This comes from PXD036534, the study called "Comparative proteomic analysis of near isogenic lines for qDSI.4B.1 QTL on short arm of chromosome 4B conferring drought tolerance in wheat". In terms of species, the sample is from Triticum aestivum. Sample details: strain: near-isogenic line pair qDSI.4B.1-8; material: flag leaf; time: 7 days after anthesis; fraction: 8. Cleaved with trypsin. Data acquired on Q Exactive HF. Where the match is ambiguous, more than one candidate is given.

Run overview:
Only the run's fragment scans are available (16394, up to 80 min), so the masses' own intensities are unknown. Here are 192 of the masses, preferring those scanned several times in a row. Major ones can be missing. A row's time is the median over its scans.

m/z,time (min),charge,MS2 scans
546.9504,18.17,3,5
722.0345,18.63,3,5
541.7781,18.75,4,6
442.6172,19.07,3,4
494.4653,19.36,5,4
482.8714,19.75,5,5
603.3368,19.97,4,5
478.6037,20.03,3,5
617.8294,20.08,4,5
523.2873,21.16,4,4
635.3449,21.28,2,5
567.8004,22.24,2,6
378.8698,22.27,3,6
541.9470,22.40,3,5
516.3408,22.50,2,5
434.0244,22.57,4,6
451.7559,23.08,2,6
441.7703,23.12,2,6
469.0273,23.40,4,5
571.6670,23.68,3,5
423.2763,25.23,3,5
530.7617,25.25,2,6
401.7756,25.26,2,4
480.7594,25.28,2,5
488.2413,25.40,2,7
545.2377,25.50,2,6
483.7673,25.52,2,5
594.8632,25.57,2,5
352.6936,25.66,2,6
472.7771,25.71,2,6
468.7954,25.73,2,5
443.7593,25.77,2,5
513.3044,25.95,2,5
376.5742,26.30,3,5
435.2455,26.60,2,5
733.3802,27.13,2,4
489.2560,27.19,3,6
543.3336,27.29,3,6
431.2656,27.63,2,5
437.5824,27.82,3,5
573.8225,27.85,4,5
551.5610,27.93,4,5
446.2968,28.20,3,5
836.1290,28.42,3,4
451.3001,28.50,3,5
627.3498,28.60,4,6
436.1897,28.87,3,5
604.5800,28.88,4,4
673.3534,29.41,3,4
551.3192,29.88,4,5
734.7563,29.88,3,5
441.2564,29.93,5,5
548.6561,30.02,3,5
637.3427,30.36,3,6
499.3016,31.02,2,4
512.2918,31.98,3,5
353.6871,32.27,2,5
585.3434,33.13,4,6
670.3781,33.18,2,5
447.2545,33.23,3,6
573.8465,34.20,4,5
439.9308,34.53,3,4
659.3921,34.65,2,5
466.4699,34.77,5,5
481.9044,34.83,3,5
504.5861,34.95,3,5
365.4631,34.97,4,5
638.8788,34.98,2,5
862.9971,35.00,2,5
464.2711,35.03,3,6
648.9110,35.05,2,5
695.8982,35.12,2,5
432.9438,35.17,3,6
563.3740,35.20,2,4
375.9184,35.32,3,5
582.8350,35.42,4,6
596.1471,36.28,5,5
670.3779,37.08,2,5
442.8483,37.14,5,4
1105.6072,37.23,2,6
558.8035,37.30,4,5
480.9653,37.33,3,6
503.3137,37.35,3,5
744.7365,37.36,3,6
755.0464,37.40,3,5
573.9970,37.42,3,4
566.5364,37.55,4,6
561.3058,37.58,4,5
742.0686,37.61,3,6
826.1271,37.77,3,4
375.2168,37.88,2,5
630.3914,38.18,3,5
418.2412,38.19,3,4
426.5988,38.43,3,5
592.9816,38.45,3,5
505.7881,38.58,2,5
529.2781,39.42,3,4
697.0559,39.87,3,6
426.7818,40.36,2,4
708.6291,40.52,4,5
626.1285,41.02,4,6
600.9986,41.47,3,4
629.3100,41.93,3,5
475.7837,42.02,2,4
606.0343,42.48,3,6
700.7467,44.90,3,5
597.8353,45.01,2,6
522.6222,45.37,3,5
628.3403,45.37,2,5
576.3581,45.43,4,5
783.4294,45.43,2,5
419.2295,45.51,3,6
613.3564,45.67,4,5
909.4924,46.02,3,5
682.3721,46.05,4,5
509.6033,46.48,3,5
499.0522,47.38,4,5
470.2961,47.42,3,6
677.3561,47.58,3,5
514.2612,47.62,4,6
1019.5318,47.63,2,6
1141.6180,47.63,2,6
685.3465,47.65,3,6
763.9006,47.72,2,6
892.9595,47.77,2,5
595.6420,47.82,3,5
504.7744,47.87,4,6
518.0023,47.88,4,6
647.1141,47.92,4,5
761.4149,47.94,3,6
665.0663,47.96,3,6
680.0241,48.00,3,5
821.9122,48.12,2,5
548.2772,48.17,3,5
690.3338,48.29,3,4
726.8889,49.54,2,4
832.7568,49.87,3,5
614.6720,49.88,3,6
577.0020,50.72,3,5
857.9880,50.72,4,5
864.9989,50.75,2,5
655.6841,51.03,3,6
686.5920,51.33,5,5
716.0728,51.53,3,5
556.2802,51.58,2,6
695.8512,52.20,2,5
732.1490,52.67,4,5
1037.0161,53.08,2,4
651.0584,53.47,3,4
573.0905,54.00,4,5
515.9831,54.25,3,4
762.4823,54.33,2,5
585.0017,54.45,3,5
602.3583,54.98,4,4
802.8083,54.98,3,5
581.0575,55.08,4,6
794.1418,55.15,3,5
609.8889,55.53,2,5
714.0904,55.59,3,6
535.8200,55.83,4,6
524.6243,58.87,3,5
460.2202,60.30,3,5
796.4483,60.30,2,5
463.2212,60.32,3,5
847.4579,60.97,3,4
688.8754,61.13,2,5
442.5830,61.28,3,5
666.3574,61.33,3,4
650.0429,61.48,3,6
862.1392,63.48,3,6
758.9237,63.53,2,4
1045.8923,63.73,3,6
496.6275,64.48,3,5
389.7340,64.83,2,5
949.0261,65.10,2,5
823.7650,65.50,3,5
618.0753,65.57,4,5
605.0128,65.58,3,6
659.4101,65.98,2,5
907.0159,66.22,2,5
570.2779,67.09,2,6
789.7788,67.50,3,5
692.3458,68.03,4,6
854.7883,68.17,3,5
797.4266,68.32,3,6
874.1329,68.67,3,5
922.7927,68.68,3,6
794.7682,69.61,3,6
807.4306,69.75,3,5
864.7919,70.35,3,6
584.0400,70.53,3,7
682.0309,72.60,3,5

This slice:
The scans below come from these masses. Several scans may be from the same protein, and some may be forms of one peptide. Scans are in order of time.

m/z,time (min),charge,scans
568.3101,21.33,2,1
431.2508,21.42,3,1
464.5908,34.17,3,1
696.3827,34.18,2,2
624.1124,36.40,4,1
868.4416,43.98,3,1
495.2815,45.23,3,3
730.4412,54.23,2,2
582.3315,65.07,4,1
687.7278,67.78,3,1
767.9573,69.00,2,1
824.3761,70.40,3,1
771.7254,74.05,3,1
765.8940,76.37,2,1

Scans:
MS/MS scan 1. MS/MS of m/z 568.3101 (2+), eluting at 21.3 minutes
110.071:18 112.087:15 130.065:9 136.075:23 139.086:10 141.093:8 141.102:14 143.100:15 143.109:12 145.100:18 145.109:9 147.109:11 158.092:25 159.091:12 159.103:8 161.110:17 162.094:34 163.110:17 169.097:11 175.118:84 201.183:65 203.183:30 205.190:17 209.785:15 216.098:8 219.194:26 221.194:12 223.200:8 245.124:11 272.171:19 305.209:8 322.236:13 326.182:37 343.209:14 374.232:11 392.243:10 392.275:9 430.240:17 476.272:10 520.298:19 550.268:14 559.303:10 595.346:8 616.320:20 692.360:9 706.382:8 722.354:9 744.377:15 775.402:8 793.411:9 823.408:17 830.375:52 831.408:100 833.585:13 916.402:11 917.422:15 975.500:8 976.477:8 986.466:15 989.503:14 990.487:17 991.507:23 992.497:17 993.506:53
Best match: [+304.2054]-SQWSPAR
Certainty: almost certain
Also possible: none found
Peak assignments: [(175.118, "y1"), (326.182, "y3-NH3"), (158.092, "y1-NH3"), (616.320, "y5"), (520.298, "b2"), (430.240, "y4"), (744.377, "y6"), (112.087, "imm R-NH3"), (343.209, "y3"), (159.091, "imm W"), (559.303, "prec-H2O²⁺"), (392.243, "b1"), (793.411, "b4"), (305.209, "cleaved tag"), (775.402, "b4-H2O"), (706.382, "b3")]

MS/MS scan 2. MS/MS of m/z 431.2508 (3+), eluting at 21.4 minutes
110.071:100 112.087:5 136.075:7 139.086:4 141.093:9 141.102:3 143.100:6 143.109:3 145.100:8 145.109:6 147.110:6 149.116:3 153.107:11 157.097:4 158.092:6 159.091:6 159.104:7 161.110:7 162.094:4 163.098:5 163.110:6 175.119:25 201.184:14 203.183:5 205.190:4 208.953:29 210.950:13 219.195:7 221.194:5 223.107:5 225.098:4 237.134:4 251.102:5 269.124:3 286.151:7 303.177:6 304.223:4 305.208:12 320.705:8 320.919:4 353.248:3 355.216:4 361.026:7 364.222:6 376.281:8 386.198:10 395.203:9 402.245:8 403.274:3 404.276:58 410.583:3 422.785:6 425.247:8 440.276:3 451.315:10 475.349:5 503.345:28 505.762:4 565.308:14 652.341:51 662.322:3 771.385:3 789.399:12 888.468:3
Best match: [+304.2054]-VVHSYVQR
Certainty: almost certain
Also possible: none found
Peak assignments: [(110.071, "imm H"), (404.276, "b1"), (652.341, "y5"), (503.345, "b2"), (175.119, "y1"), (565.308, "y4"), (789.399, "y6"), (386.198, "y6-H2O²⁺"), (395.203, "y6²⁺"), (425.247, "prec-H2O³⁺"), (320.705, "b3²⁺"), (402.245, "y3"), (286.151, "y2-NH3"), (136.075, "imm Y"), (364.222, "b4²⁺"), (158.092, "y1-NH3"), (303.177, "y2"), (223.107, "int. SY-CO"), (251.102, "int. SY"), (112.087, "imm R-NH3"), (475.349, "a2"), (225.098, "int. HS"), (355.216, "b4-H2O²⁺"), (237.134, "int. VH"), (771.385, "y6-H2O"), (888.468, "y7")]

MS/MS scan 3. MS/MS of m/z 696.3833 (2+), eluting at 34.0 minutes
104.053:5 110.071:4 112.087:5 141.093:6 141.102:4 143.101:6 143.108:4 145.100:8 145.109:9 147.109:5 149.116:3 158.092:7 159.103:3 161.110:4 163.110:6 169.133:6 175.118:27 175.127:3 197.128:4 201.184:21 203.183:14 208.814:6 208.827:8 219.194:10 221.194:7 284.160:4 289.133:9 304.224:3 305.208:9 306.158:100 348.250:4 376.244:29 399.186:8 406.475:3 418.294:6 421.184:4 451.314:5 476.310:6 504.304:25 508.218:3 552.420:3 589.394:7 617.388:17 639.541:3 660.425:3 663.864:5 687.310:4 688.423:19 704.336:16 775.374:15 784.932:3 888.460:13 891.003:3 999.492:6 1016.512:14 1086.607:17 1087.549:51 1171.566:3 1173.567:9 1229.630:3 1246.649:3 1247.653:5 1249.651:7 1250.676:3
Best match: [+304.2054]-AQLAPVSDMR
Certainty: almost certain
Also possible: none found
Peak assignments: [(306.158, "y2"), (376.244, "b1"), (175.118, "y1"), (504.304, "b2"), (688.423, "b4"), (1086.607, "b8"), (617.388, "b3"), (704.336, "y6"), (775.374, "y7"), (1016.512, "y9"), (888.460, "y8"), (289.133, "y2-NH3"), (305.208, "cleaved tag"), (399.186, "int. PVSD"), (589.394, "a3"), (158.092, "y1-NH3"), (169.133, "int. PV-CO"), (476.310, "a2"), (999.492, "y9-NH3"), (112.087, "imm R-NH3"), (104.053, "imm M"), (284.160, "int. PVS"), (687.310, "y6-NH3"), (348.250, "a1"), (197.128, "int. PV"), (421.184, "y3"), (508.218, "y4")]

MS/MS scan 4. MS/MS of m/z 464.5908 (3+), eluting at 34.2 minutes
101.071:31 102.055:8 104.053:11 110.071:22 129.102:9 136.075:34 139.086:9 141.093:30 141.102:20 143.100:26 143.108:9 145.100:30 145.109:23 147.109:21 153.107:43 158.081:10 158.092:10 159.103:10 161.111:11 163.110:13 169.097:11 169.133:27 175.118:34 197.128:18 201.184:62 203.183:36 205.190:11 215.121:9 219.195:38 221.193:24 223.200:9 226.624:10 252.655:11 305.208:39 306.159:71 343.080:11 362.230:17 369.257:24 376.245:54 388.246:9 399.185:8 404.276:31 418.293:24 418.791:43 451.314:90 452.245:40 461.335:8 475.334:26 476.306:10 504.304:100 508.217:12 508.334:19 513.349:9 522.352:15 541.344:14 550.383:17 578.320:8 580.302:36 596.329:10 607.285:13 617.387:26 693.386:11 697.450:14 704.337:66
The same neutral mass as scan 3, at another charge and at about the same time. Recurring here: scan 3's b1, b2, b3, y1, y2, y4 and y6.
Best match: [+304.2054]-AQLAPVSDMR
Certainty: almost certain
Also possible: none found
Peak assignments: [(504.304, "b2"), (306.159, "y2"), (704.337, "y6"), (376.245, "b1"), (175.118, "y1"), (101.071, "imm Q"), (617.387, "b3"), (607.285, "y5"), (508.217, "y4"), (104.053, "imm M"), (158.092, "y1-NH3"), (399.185, "int. PVSD")]

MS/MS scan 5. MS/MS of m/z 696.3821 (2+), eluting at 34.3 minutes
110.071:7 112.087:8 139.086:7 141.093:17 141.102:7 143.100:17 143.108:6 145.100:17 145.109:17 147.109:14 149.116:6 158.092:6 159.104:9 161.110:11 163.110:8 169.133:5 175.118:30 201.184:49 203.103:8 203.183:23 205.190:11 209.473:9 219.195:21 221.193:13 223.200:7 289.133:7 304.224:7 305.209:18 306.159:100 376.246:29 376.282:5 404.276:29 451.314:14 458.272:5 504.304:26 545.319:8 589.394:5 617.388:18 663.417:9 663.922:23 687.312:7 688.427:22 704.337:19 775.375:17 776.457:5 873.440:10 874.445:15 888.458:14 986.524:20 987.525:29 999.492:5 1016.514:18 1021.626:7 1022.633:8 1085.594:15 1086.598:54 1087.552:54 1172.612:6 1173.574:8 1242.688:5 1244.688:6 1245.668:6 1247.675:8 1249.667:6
Same neutral mass as scan 4, in a different charge state and at about the same time. Recurring here: scan 4's b1, b2, b3, y1, y2 and y6.
Best match: [+304.2054]-AQLAPVSDMR
Certainty: almost certain
Also possible: none found
Peak assignments: [(306.159, "y2"), (1086.598, "b8"), (175.118, "y1"), (376.246, "b1"), (504.304, "b2"), (688.427, "b4"), (704.337, "y6"), (617.388, "b3"), (1016.514, "y9"), (305.209, "cleaved tag"), (775.375, "y7"), (888.458, "y8"), (112.087, "imm R-NH3"), (289.133, "y2-NH3"), (687.312, "y6-NH3"), (158.092, "y1-NH3"), (999.492, "y9-NH3"), (589.394, "a3")]

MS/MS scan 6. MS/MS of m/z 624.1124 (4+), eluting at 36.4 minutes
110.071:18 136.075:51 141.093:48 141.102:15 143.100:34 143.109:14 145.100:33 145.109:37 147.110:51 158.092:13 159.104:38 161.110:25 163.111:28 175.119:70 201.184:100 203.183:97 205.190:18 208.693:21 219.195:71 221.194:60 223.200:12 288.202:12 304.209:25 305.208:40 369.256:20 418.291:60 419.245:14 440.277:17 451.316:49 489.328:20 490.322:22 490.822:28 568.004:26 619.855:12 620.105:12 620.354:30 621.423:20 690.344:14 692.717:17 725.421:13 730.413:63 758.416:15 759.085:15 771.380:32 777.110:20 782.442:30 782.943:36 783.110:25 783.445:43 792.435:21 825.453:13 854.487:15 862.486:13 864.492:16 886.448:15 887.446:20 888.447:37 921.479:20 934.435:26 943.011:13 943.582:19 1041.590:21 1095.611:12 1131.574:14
Best match: [+304.2054]-LASTDEVK[+304.2054]AAYEK[+304.2054]R
Certainty: almost certain
Also possible: none found
Peak assignments: [(175.119, "y1"), (418.291, "b1"), (136.075, "imm Y"), (305.208, "cleaved tag"), (620.354, "prec-NH3⁴⁺+2i"), (568.004, "y9³⁺"), (304.209, "y2²⁺"), (1041.590, "y6"), (792.435, "b5"), (489.328, "b2"), (921.479, "b6"), (692.717, "y13³⁺"), (158.092, "y1-NH3"), (619.855, "prec-NH3⁴⁺"), (620.105, "prec-NH3⁴⁺+i")]

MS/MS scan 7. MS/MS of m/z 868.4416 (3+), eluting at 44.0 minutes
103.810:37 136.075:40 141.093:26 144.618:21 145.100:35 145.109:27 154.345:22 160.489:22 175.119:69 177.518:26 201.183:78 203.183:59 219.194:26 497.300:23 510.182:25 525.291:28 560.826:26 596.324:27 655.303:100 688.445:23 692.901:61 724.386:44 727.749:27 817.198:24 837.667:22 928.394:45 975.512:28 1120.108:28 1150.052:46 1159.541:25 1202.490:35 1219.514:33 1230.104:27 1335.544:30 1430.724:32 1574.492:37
Best match: [+304.2054]-GYAQK[+304.2054]LDQYGTDYTSER
Certainty: highly likely
Also possible: none found
Peak assignments: [(655.303, "y5"), (175.119, "y1"), (692.901, "b7²⁺"), (928.394, "y8"), (724.386, "b4"), (136.075, "imm Y"), (1202.490, "y10-NH3"), (1219.514, "y10"), (525.291, "b2"), (596.324, "b3"), (497.300, "a2")]

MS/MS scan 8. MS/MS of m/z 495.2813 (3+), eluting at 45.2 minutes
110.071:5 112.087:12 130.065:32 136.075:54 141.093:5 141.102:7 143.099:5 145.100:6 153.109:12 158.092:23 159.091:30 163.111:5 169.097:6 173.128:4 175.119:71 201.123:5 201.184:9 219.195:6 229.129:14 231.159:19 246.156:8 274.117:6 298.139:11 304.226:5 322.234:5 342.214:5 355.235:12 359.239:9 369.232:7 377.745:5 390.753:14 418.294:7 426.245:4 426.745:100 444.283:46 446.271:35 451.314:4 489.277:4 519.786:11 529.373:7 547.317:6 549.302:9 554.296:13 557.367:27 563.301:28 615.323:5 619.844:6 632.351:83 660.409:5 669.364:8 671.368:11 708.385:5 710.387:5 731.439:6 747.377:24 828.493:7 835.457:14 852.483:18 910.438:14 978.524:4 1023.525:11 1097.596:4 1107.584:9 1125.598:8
Best match: [+304.2054]-RLYDWSLAR
Certainty: almost certain
Also possible: none found
Peak assignments: [(426.745, "b4²⁺"), (632.351, "y5"), (175.119, "y1"), (136.075, "imm Y"), (446.271, "y4"), (159.091, "imm W"), (563.301, "b6²⁺"), (557.367, "b2-NH3"), (747.377, "y6"), (158.092, "y1-NH3"), (231.159, "b1²⁺"), (852.483, "b4"), (835.457, "b4-NH3"), (910.438, "y7"), (229.129, "y2-NH3"), (554.296, "b6-H2O²⁺"), (112.087, "imm R-NH3"), (519.786, "b5²⁺"), (1023.525, "y8"), (359.239, "y3"), (1107.584, "b6-H2O"), (246.156, "y2"), (1125.598, "b6"), (369.232, "b3²⁺"), (619.844, "b7²⁺"), (274.117, "int. WS"), (342.214, "y3-NH3"), (201.123, "int. SL"), (615.323, "y5-NH3"), (489.277, "prec-H2O³⁺"), (173.128, "int. SL-CO"), (1097.596, "a6")]

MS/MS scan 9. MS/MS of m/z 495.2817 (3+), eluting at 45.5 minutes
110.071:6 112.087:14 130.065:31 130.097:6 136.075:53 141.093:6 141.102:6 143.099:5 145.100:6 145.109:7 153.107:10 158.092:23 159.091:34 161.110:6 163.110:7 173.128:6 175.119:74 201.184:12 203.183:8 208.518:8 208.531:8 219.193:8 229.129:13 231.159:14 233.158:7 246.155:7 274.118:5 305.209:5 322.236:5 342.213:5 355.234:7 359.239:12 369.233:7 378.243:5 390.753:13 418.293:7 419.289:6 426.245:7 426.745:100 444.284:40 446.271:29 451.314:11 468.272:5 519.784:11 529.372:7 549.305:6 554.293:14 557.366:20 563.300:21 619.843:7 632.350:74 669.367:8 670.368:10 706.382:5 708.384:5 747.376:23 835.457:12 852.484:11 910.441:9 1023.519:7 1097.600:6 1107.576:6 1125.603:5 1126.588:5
Same precursor as scan 8 and at about the same time. Recurring here: that scan's y1, y2, y3, y4, y5, y6, y7 and y8.
Best match: [+304.2054]-RLYDWSLAR
Certainty: almost certain
Also possible: none found
Peak assignments: [(426.745, "b4²⁺"), (175.119, "y1"), (632.350, "y5"), (136.075, "imm Y"), (159.091, "imm W"), (446.271, "y4"), (747.376, "y6"), (158.092, "y1-NH3"), (563.300, "b6²⁺"), (557.366, "b2-NH3"), (112.087, "imm R-NH3"), (554.293, "b6-H2O²⁺"), (231.159, "b1²⁺"), (229.129, "y2-NH3"), (835.457, "b4-NH3"), (359.239, "y3"), (519.784, "b5²⁺"), (852.484, "b4"), (910.441, "y7"), (619.843, "b7²⁺"), (369.233, "b3²⁺"), (1023.519, "y8"), (246.155, "y2"), (1107.576, "b6-H2O"), (1097.600, "a6"), (1125.603, "b6"), (342.213, "y3-NH3"), (274.118, "int. WS")]

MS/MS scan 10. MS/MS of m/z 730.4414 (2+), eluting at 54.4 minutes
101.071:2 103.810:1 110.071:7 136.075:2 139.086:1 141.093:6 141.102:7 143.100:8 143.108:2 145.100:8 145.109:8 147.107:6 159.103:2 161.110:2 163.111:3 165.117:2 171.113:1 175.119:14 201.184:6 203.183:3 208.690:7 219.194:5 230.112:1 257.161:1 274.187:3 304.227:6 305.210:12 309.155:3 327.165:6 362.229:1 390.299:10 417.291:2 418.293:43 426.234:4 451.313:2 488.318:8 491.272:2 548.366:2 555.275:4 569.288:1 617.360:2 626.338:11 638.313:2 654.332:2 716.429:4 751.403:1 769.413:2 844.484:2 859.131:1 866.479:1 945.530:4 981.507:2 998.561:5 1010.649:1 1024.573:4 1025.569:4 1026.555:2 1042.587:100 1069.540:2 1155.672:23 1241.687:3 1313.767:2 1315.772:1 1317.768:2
Best match: [+304.2054]-IPTQVETLVR
Certainty: almost certain
Also possible: none found
Peak assignments: [(1042.587, "y9"), (418.293, "b1"), (175.119, "y1"), (305.210, "cleaved tag"), (390.299, "a1"), (488.318, "y4"), (327.165, "int. PTQ"), (945.530, "y8"), (1025.569, "y9-NH3"), (1024.573, "y9-H2O"), (426.234, "int. PTQV"), (716.429, "y6"), (555.275, "int. PTQVE"), (309.155, "int. PTQ-H2O"), (274.187, "y2"), (101.071, "imm Q"), (617.360, "y5"), (844.484, "y7"), (257.161, "y2-NH3"), (230.112, "int. TQ")]

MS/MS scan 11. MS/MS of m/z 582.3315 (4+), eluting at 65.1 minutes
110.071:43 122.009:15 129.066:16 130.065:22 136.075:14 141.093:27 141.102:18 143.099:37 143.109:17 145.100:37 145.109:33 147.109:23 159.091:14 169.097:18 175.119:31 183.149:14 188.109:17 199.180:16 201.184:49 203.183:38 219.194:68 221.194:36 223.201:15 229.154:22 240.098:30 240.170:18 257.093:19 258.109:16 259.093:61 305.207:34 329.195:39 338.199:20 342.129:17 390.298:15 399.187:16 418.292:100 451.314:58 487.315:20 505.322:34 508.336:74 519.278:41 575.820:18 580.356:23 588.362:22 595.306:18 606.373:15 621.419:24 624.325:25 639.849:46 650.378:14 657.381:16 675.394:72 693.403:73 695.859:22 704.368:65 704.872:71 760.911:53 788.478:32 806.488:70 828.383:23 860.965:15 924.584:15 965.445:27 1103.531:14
Best match: [+304.2054]-ISTSLIEQLARDDEK[+304.2054]
Certainty: almost certain
Also possible: none found
Peak assignments: [(418.292, "b1"), (693.403, "b4"), (675.394, "b4-H2O"), (704.872, "y9²⁺+i"), (806.488, "b5"), (704.368, "y9²⁺"), (451.314, "y1"), (760.911, "y10²⁺"), (639.849, "y8²⁺"), (519.278, "y6²⁺"), (505.322, "b2"), (788.478, "b5-H2O"), (580.356, "y2"), (695.859, "y9-NH3²⁺"), (588.362, "b3-H2O"), (487.315, "b2-H2O"), (575.820, "y7²⁺"), (606.373, "b3"), (860.965, "y12²⁺"), (390.298, "a1")]

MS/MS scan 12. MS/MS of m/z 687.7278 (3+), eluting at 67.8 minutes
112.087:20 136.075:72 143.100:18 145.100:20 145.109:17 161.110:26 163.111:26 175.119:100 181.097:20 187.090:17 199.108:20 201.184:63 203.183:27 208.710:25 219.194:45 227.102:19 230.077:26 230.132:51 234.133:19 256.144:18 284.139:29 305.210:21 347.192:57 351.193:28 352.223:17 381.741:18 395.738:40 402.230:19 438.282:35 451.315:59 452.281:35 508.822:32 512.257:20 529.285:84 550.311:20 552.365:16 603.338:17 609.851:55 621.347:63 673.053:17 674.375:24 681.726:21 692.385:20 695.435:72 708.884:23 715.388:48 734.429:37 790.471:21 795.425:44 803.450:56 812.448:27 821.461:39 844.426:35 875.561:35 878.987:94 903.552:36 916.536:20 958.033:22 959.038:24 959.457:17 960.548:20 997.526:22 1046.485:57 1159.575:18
Best match: [+304.2054]-SASALSLLTTPWPTRR
Certainty: highly likely
Also possible: none found
Peak assignments: [(175.119, "y1"), (621.347, "b4"), (803.450, "b6-H2O"), (715.388, "y5"), (795.425, "y6-NH3"), (821.461, "b6"), (734.429, "b5"), (812.448, "y6"), (997.526, "y8-NH3"), (681.726, "prec-H2O³⁺"), (305.210, "cleaved tag"), (112.087, "imm R-NH3"), (550.311, "b3"), (916.536, "b7-H2O"), (603.338, "b4-H2O")]
Probable second peptide in the scan: [+304.2054]-RLESILSDESVPWAR, charge 3, m/z 688.05; its peaks: y4 529.285, b4 790.471, y7 844.426, b5 903.552, y8 959.457, y9 1046.485, y10 1159.575

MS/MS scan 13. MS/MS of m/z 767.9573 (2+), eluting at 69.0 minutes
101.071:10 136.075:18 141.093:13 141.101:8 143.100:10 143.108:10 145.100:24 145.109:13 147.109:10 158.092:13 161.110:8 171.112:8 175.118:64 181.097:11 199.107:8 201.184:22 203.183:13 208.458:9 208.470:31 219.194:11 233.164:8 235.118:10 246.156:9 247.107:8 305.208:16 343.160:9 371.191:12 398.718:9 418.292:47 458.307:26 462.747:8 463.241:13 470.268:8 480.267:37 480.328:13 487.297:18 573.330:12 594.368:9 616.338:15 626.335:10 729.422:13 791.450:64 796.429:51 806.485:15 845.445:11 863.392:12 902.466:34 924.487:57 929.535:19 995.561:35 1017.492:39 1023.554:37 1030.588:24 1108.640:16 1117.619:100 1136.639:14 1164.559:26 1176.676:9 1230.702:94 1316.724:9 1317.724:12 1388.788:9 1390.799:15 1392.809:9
Best match: [+304.2054]-ISTSLIEQLAR
Certainty: almost certain
Also possible: none found
Peak assignments: [(1117.619, "y10"), (175.118, "y1"), (418.292, "b1"), (1030.588, "y9"), (929.535, "y8"), (487.297, "y4"), (616.338, "y5"), (806.485, "b5"), (729.422, "y6"), (158.092, "y1-NH3"), (371.191, "int. IEQ"), (101.071, "imm Q"), (246.156, "y2"), (1176.676, "b8"), (470.268, "y4-NH3")]

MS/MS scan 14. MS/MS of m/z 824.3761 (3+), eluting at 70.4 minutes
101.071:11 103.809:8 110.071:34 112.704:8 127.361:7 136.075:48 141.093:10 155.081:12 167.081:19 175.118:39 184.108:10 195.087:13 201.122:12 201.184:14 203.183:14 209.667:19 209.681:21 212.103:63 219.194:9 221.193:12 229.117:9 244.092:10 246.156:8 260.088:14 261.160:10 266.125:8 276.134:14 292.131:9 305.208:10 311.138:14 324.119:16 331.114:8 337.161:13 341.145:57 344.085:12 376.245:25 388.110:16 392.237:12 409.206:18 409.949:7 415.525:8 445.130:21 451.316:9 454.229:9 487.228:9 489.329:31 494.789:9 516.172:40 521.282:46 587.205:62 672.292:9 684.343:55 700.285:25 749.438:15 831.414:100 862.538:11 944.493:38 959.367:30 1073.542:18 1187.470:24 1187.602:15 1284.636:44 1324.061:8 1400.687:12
Best match: C[+45.9877]THGAAISGDLDPNELFYFQAR
Certainty: almost certain
Also possible: none found
Peak assignments: [(831.414, "y6"), (212.103, "int. PN"), (587.205, "b6"), (341.145, "int. PNE"), (684.343, "y5"), (136.075, "imm Y"), (521.282, "y4"), (1284.636, "y10"), (516.172, "b5"), (175.118, "y1"), (944.493, "y7"), (110.071, "imm H"), (959.367, "b10"), (700.285, "b7"), (1187.470, "b12"), (445.130, "b4"), (1073.542, "y8"), (388.110, "b3"), (311.138, "int. FY"), (276.134, "int. FQ"), (260.088, "int. SGD"), (337.161, "int. HGAA"), (195.087, "int. HG"), (201.122, "int. IS"), (101.071, "imm Q"), (184.108, "int. PN-CO"), (244.092, "int. NE"), (261.160, "int. LF"), (229.117, "int. DL"), (454.229, "int. PNEL"), (672.292, "a7"), (246.156, "y2"), (266.125, "int. HGA")]

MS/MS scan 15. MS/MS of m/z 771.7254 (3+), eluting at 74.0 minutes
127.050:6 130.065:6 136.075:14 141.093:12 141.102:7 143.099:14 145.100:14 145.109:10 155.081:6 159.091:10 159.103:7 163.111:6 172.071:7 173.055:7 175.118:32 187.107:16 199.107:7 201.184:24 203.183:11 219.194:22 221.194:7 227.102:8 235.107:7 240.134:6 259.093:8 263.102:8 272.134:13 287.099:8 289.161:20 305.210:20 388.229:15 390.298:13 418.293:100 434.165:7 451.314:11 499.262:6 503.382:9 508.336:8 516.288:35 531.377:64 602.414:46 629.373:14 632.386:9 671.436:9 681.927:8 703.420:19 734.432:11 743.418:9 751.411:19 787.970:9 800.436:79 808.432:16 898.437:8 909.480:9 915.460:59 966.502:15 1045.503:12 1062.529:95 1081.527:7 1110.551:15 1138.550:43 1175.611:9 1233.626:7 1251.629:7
Best match: [+304.2054]-LIAC[+45.9877]GTGN[+0.9840]GIFDGNIQVNR
Certainty: almost certain
Also possible: none found
Peak assignments: [(418.293, "b1"), (1062.529, "y9"), (800.436, "y7"), (531.377, "b2"), (915.460, "y8"), (602.414, "b3"), (1138.550, "b9"), (516.288, "y4"), (175.118, "y1"), (305.210, "cleaved tag"), (289.161, "y2"), (751.411, "b4"), (808.432, "b5"), (1110.551, "a9"), (388.229, "y3"), (966.502, "b7"), (629.373, "y5"), (390.298, "a1"), (272.134, "y2-NH3"), (1045.503, "y9-NH3"), (909.480, "b6"), (743.418, "y6"), (1175.611, "y10"), (503.382, "a2"), (263.102, "int. FD"), (287.099, "int. DGN"), (898.437, "y8-NH3"), (1251.629, "b10"), (1081.527, "b8"), (434.165, "int. FDGN"), (1233.626, "b10-H2O"), (173.055, "int. GN[+0.9840]"), (235.107, "int. FD-CO"), (172.071, "int. GN"), (499.262, "y4-NH3")]

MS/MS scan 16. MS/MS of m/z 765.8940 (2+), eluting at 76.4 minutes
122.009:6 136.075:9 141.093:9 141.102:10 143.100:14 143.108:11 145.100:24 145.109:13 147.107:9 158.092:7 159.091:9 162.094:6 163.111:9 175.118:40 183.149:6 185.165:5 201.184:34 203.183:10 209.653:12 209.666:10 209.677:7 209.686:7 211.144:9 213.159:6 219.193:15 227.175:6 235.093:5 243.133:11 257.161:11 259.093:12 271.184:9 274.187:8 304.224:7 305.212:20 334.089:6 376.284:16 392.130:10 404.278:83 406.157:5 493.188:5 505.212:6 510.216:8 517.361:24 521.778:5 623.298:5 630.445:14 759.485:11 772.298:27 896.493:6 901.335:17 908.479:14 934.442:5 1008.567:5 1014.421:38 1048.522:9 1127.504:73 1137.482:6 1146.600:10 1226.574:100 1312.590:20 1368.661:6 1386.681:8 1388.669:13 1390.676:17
Best match: [+304.2054]-VILEC[+45.9877]ISC[+45.9877]VR
Certainty: almost certain
Also possible: none found
Peak assignments: [(404.278, "b1"), (1127.504, "y9"), (175.118, "y1"), (1014.421, "y8"), (772.298, "y6"), (517.361, "b2"), (305.212, "cleaved tag"), (901.335, "y7"), (376.284, "a1"), (908.479, "b5"), (630.445, "b3"), (257.161, "y2-NH3"), (759.485, "b4"), (243.133, "int. LE"), (392.130, "int. LEC[+45.9877]"), (510.216, "y4"), (274.187, "y2"), (158.092, "y1-NH3"), (505.212, "int. ILEC[+45.9877]"), (227.175, "int. IL"), (623.298, "y5"), (493.188, "y4-NH3"), (406.157, "y3-NH3")]

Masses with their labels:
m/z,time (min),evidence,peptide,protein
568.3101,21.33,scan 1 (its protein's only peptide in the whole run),[+304.2054]-SQWSPAR,Uncharacterized protein (A0A9R1FAR6) (rests on one peptide)
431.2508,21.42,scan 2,[+304.2054]-VVHSYVQR,SUF system FeS cluster assembly SufBD core domain-containing protein (A0A077RPB8)
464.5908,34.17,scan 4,[+304.2054]-AQLAPVSDMR,EF-hand domain-containing protein (A0A3B6SG35)
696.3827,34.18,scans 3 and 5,[+304.2054]-AQLAPVSDMR,EF-hand domain-containing protein (A0A3B6SG35)
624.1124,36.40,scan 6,[+304.2054]-LASTDEVK[+304.2054]AAYEK[+304.2054]R,J domain-containing protein (A0A3B6KES8)
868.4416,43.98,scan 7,[+304.2054]-GYAQK[+304.2054]LDQYGTDYTSER,EF-hand domain-containing protein (A0A3B6SG35)
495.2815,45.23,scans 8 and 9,[+304.2054]-RLYDWSLAR,J domain-containing protein (A0A3B6KES8)
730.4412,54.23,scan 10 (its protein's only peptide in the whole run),[+304.2054]-IPTQVETLVR,Uncharacterized protein (A0A9R1G4R4) (rests on one peptide)
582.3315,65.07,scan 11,[+304.2054]-ISTSLIEQLARDDEK[+304.2054],Uncharacterized protein (W5FNT7)
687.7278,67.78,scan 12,[+304.2054]-SASALSLLTTPWPTRR,SUF system FeS cluster assembly SufBD core domain-containing protein (A0A077RPB8)
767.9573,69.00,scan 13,[+304.2054]-ISTSLIEQLAR,Uncharacterized protein (W5FNT7)
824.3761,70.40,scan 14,C[+45.9877]THGAAISGDLDPNELFYFQAR,SUF system FeS cluster assembly SufBD core domain-containing protein (A0A077RPB8)
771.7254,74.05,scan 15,[+304.2054]-LIAC[+45.9877]GTGN[+0.9840]GIFDGNIQVNR,SUF system FeS cluster assembly SufBD core domain-containing protein (A0A077RPB8)
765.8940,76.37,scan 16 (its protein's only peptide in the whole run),[+304.2054]-VILEC[+45.9877]ISC[+45.9877]VR,rpl33 (rests on one peptide)

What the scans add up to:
- Scans 2, 12, 14 and 15: 4 peptides of SUF system FeS cluster assembly SufBD core domain-containing protein (TRAES_3BF051800010CFD_c1, A0A077RPB8). These scans cover residues 70-85, 262-269, 353-371 and 408-429 of its 476 residues.
- Scans 3, 4, 5 and 7: 2 peptides of EF-hand domain-containing protein (LOC123155880, A0A3B6SG35). These scans cover residues 113-129 and 173-182 of its 1431 residues.
- Scans 6, 8 and 9: 2 peptides of J domain-containing protein (LOC123102771, A0A3B6KES8). These scans cover residues 125-138 and 173-181 of its 237 residues.
- Scans 11 and 13: 2 peptides of Uncharacterized protein (LOC123184951, W5FNT7). These scans cover residues 8-22 of its 182 residues.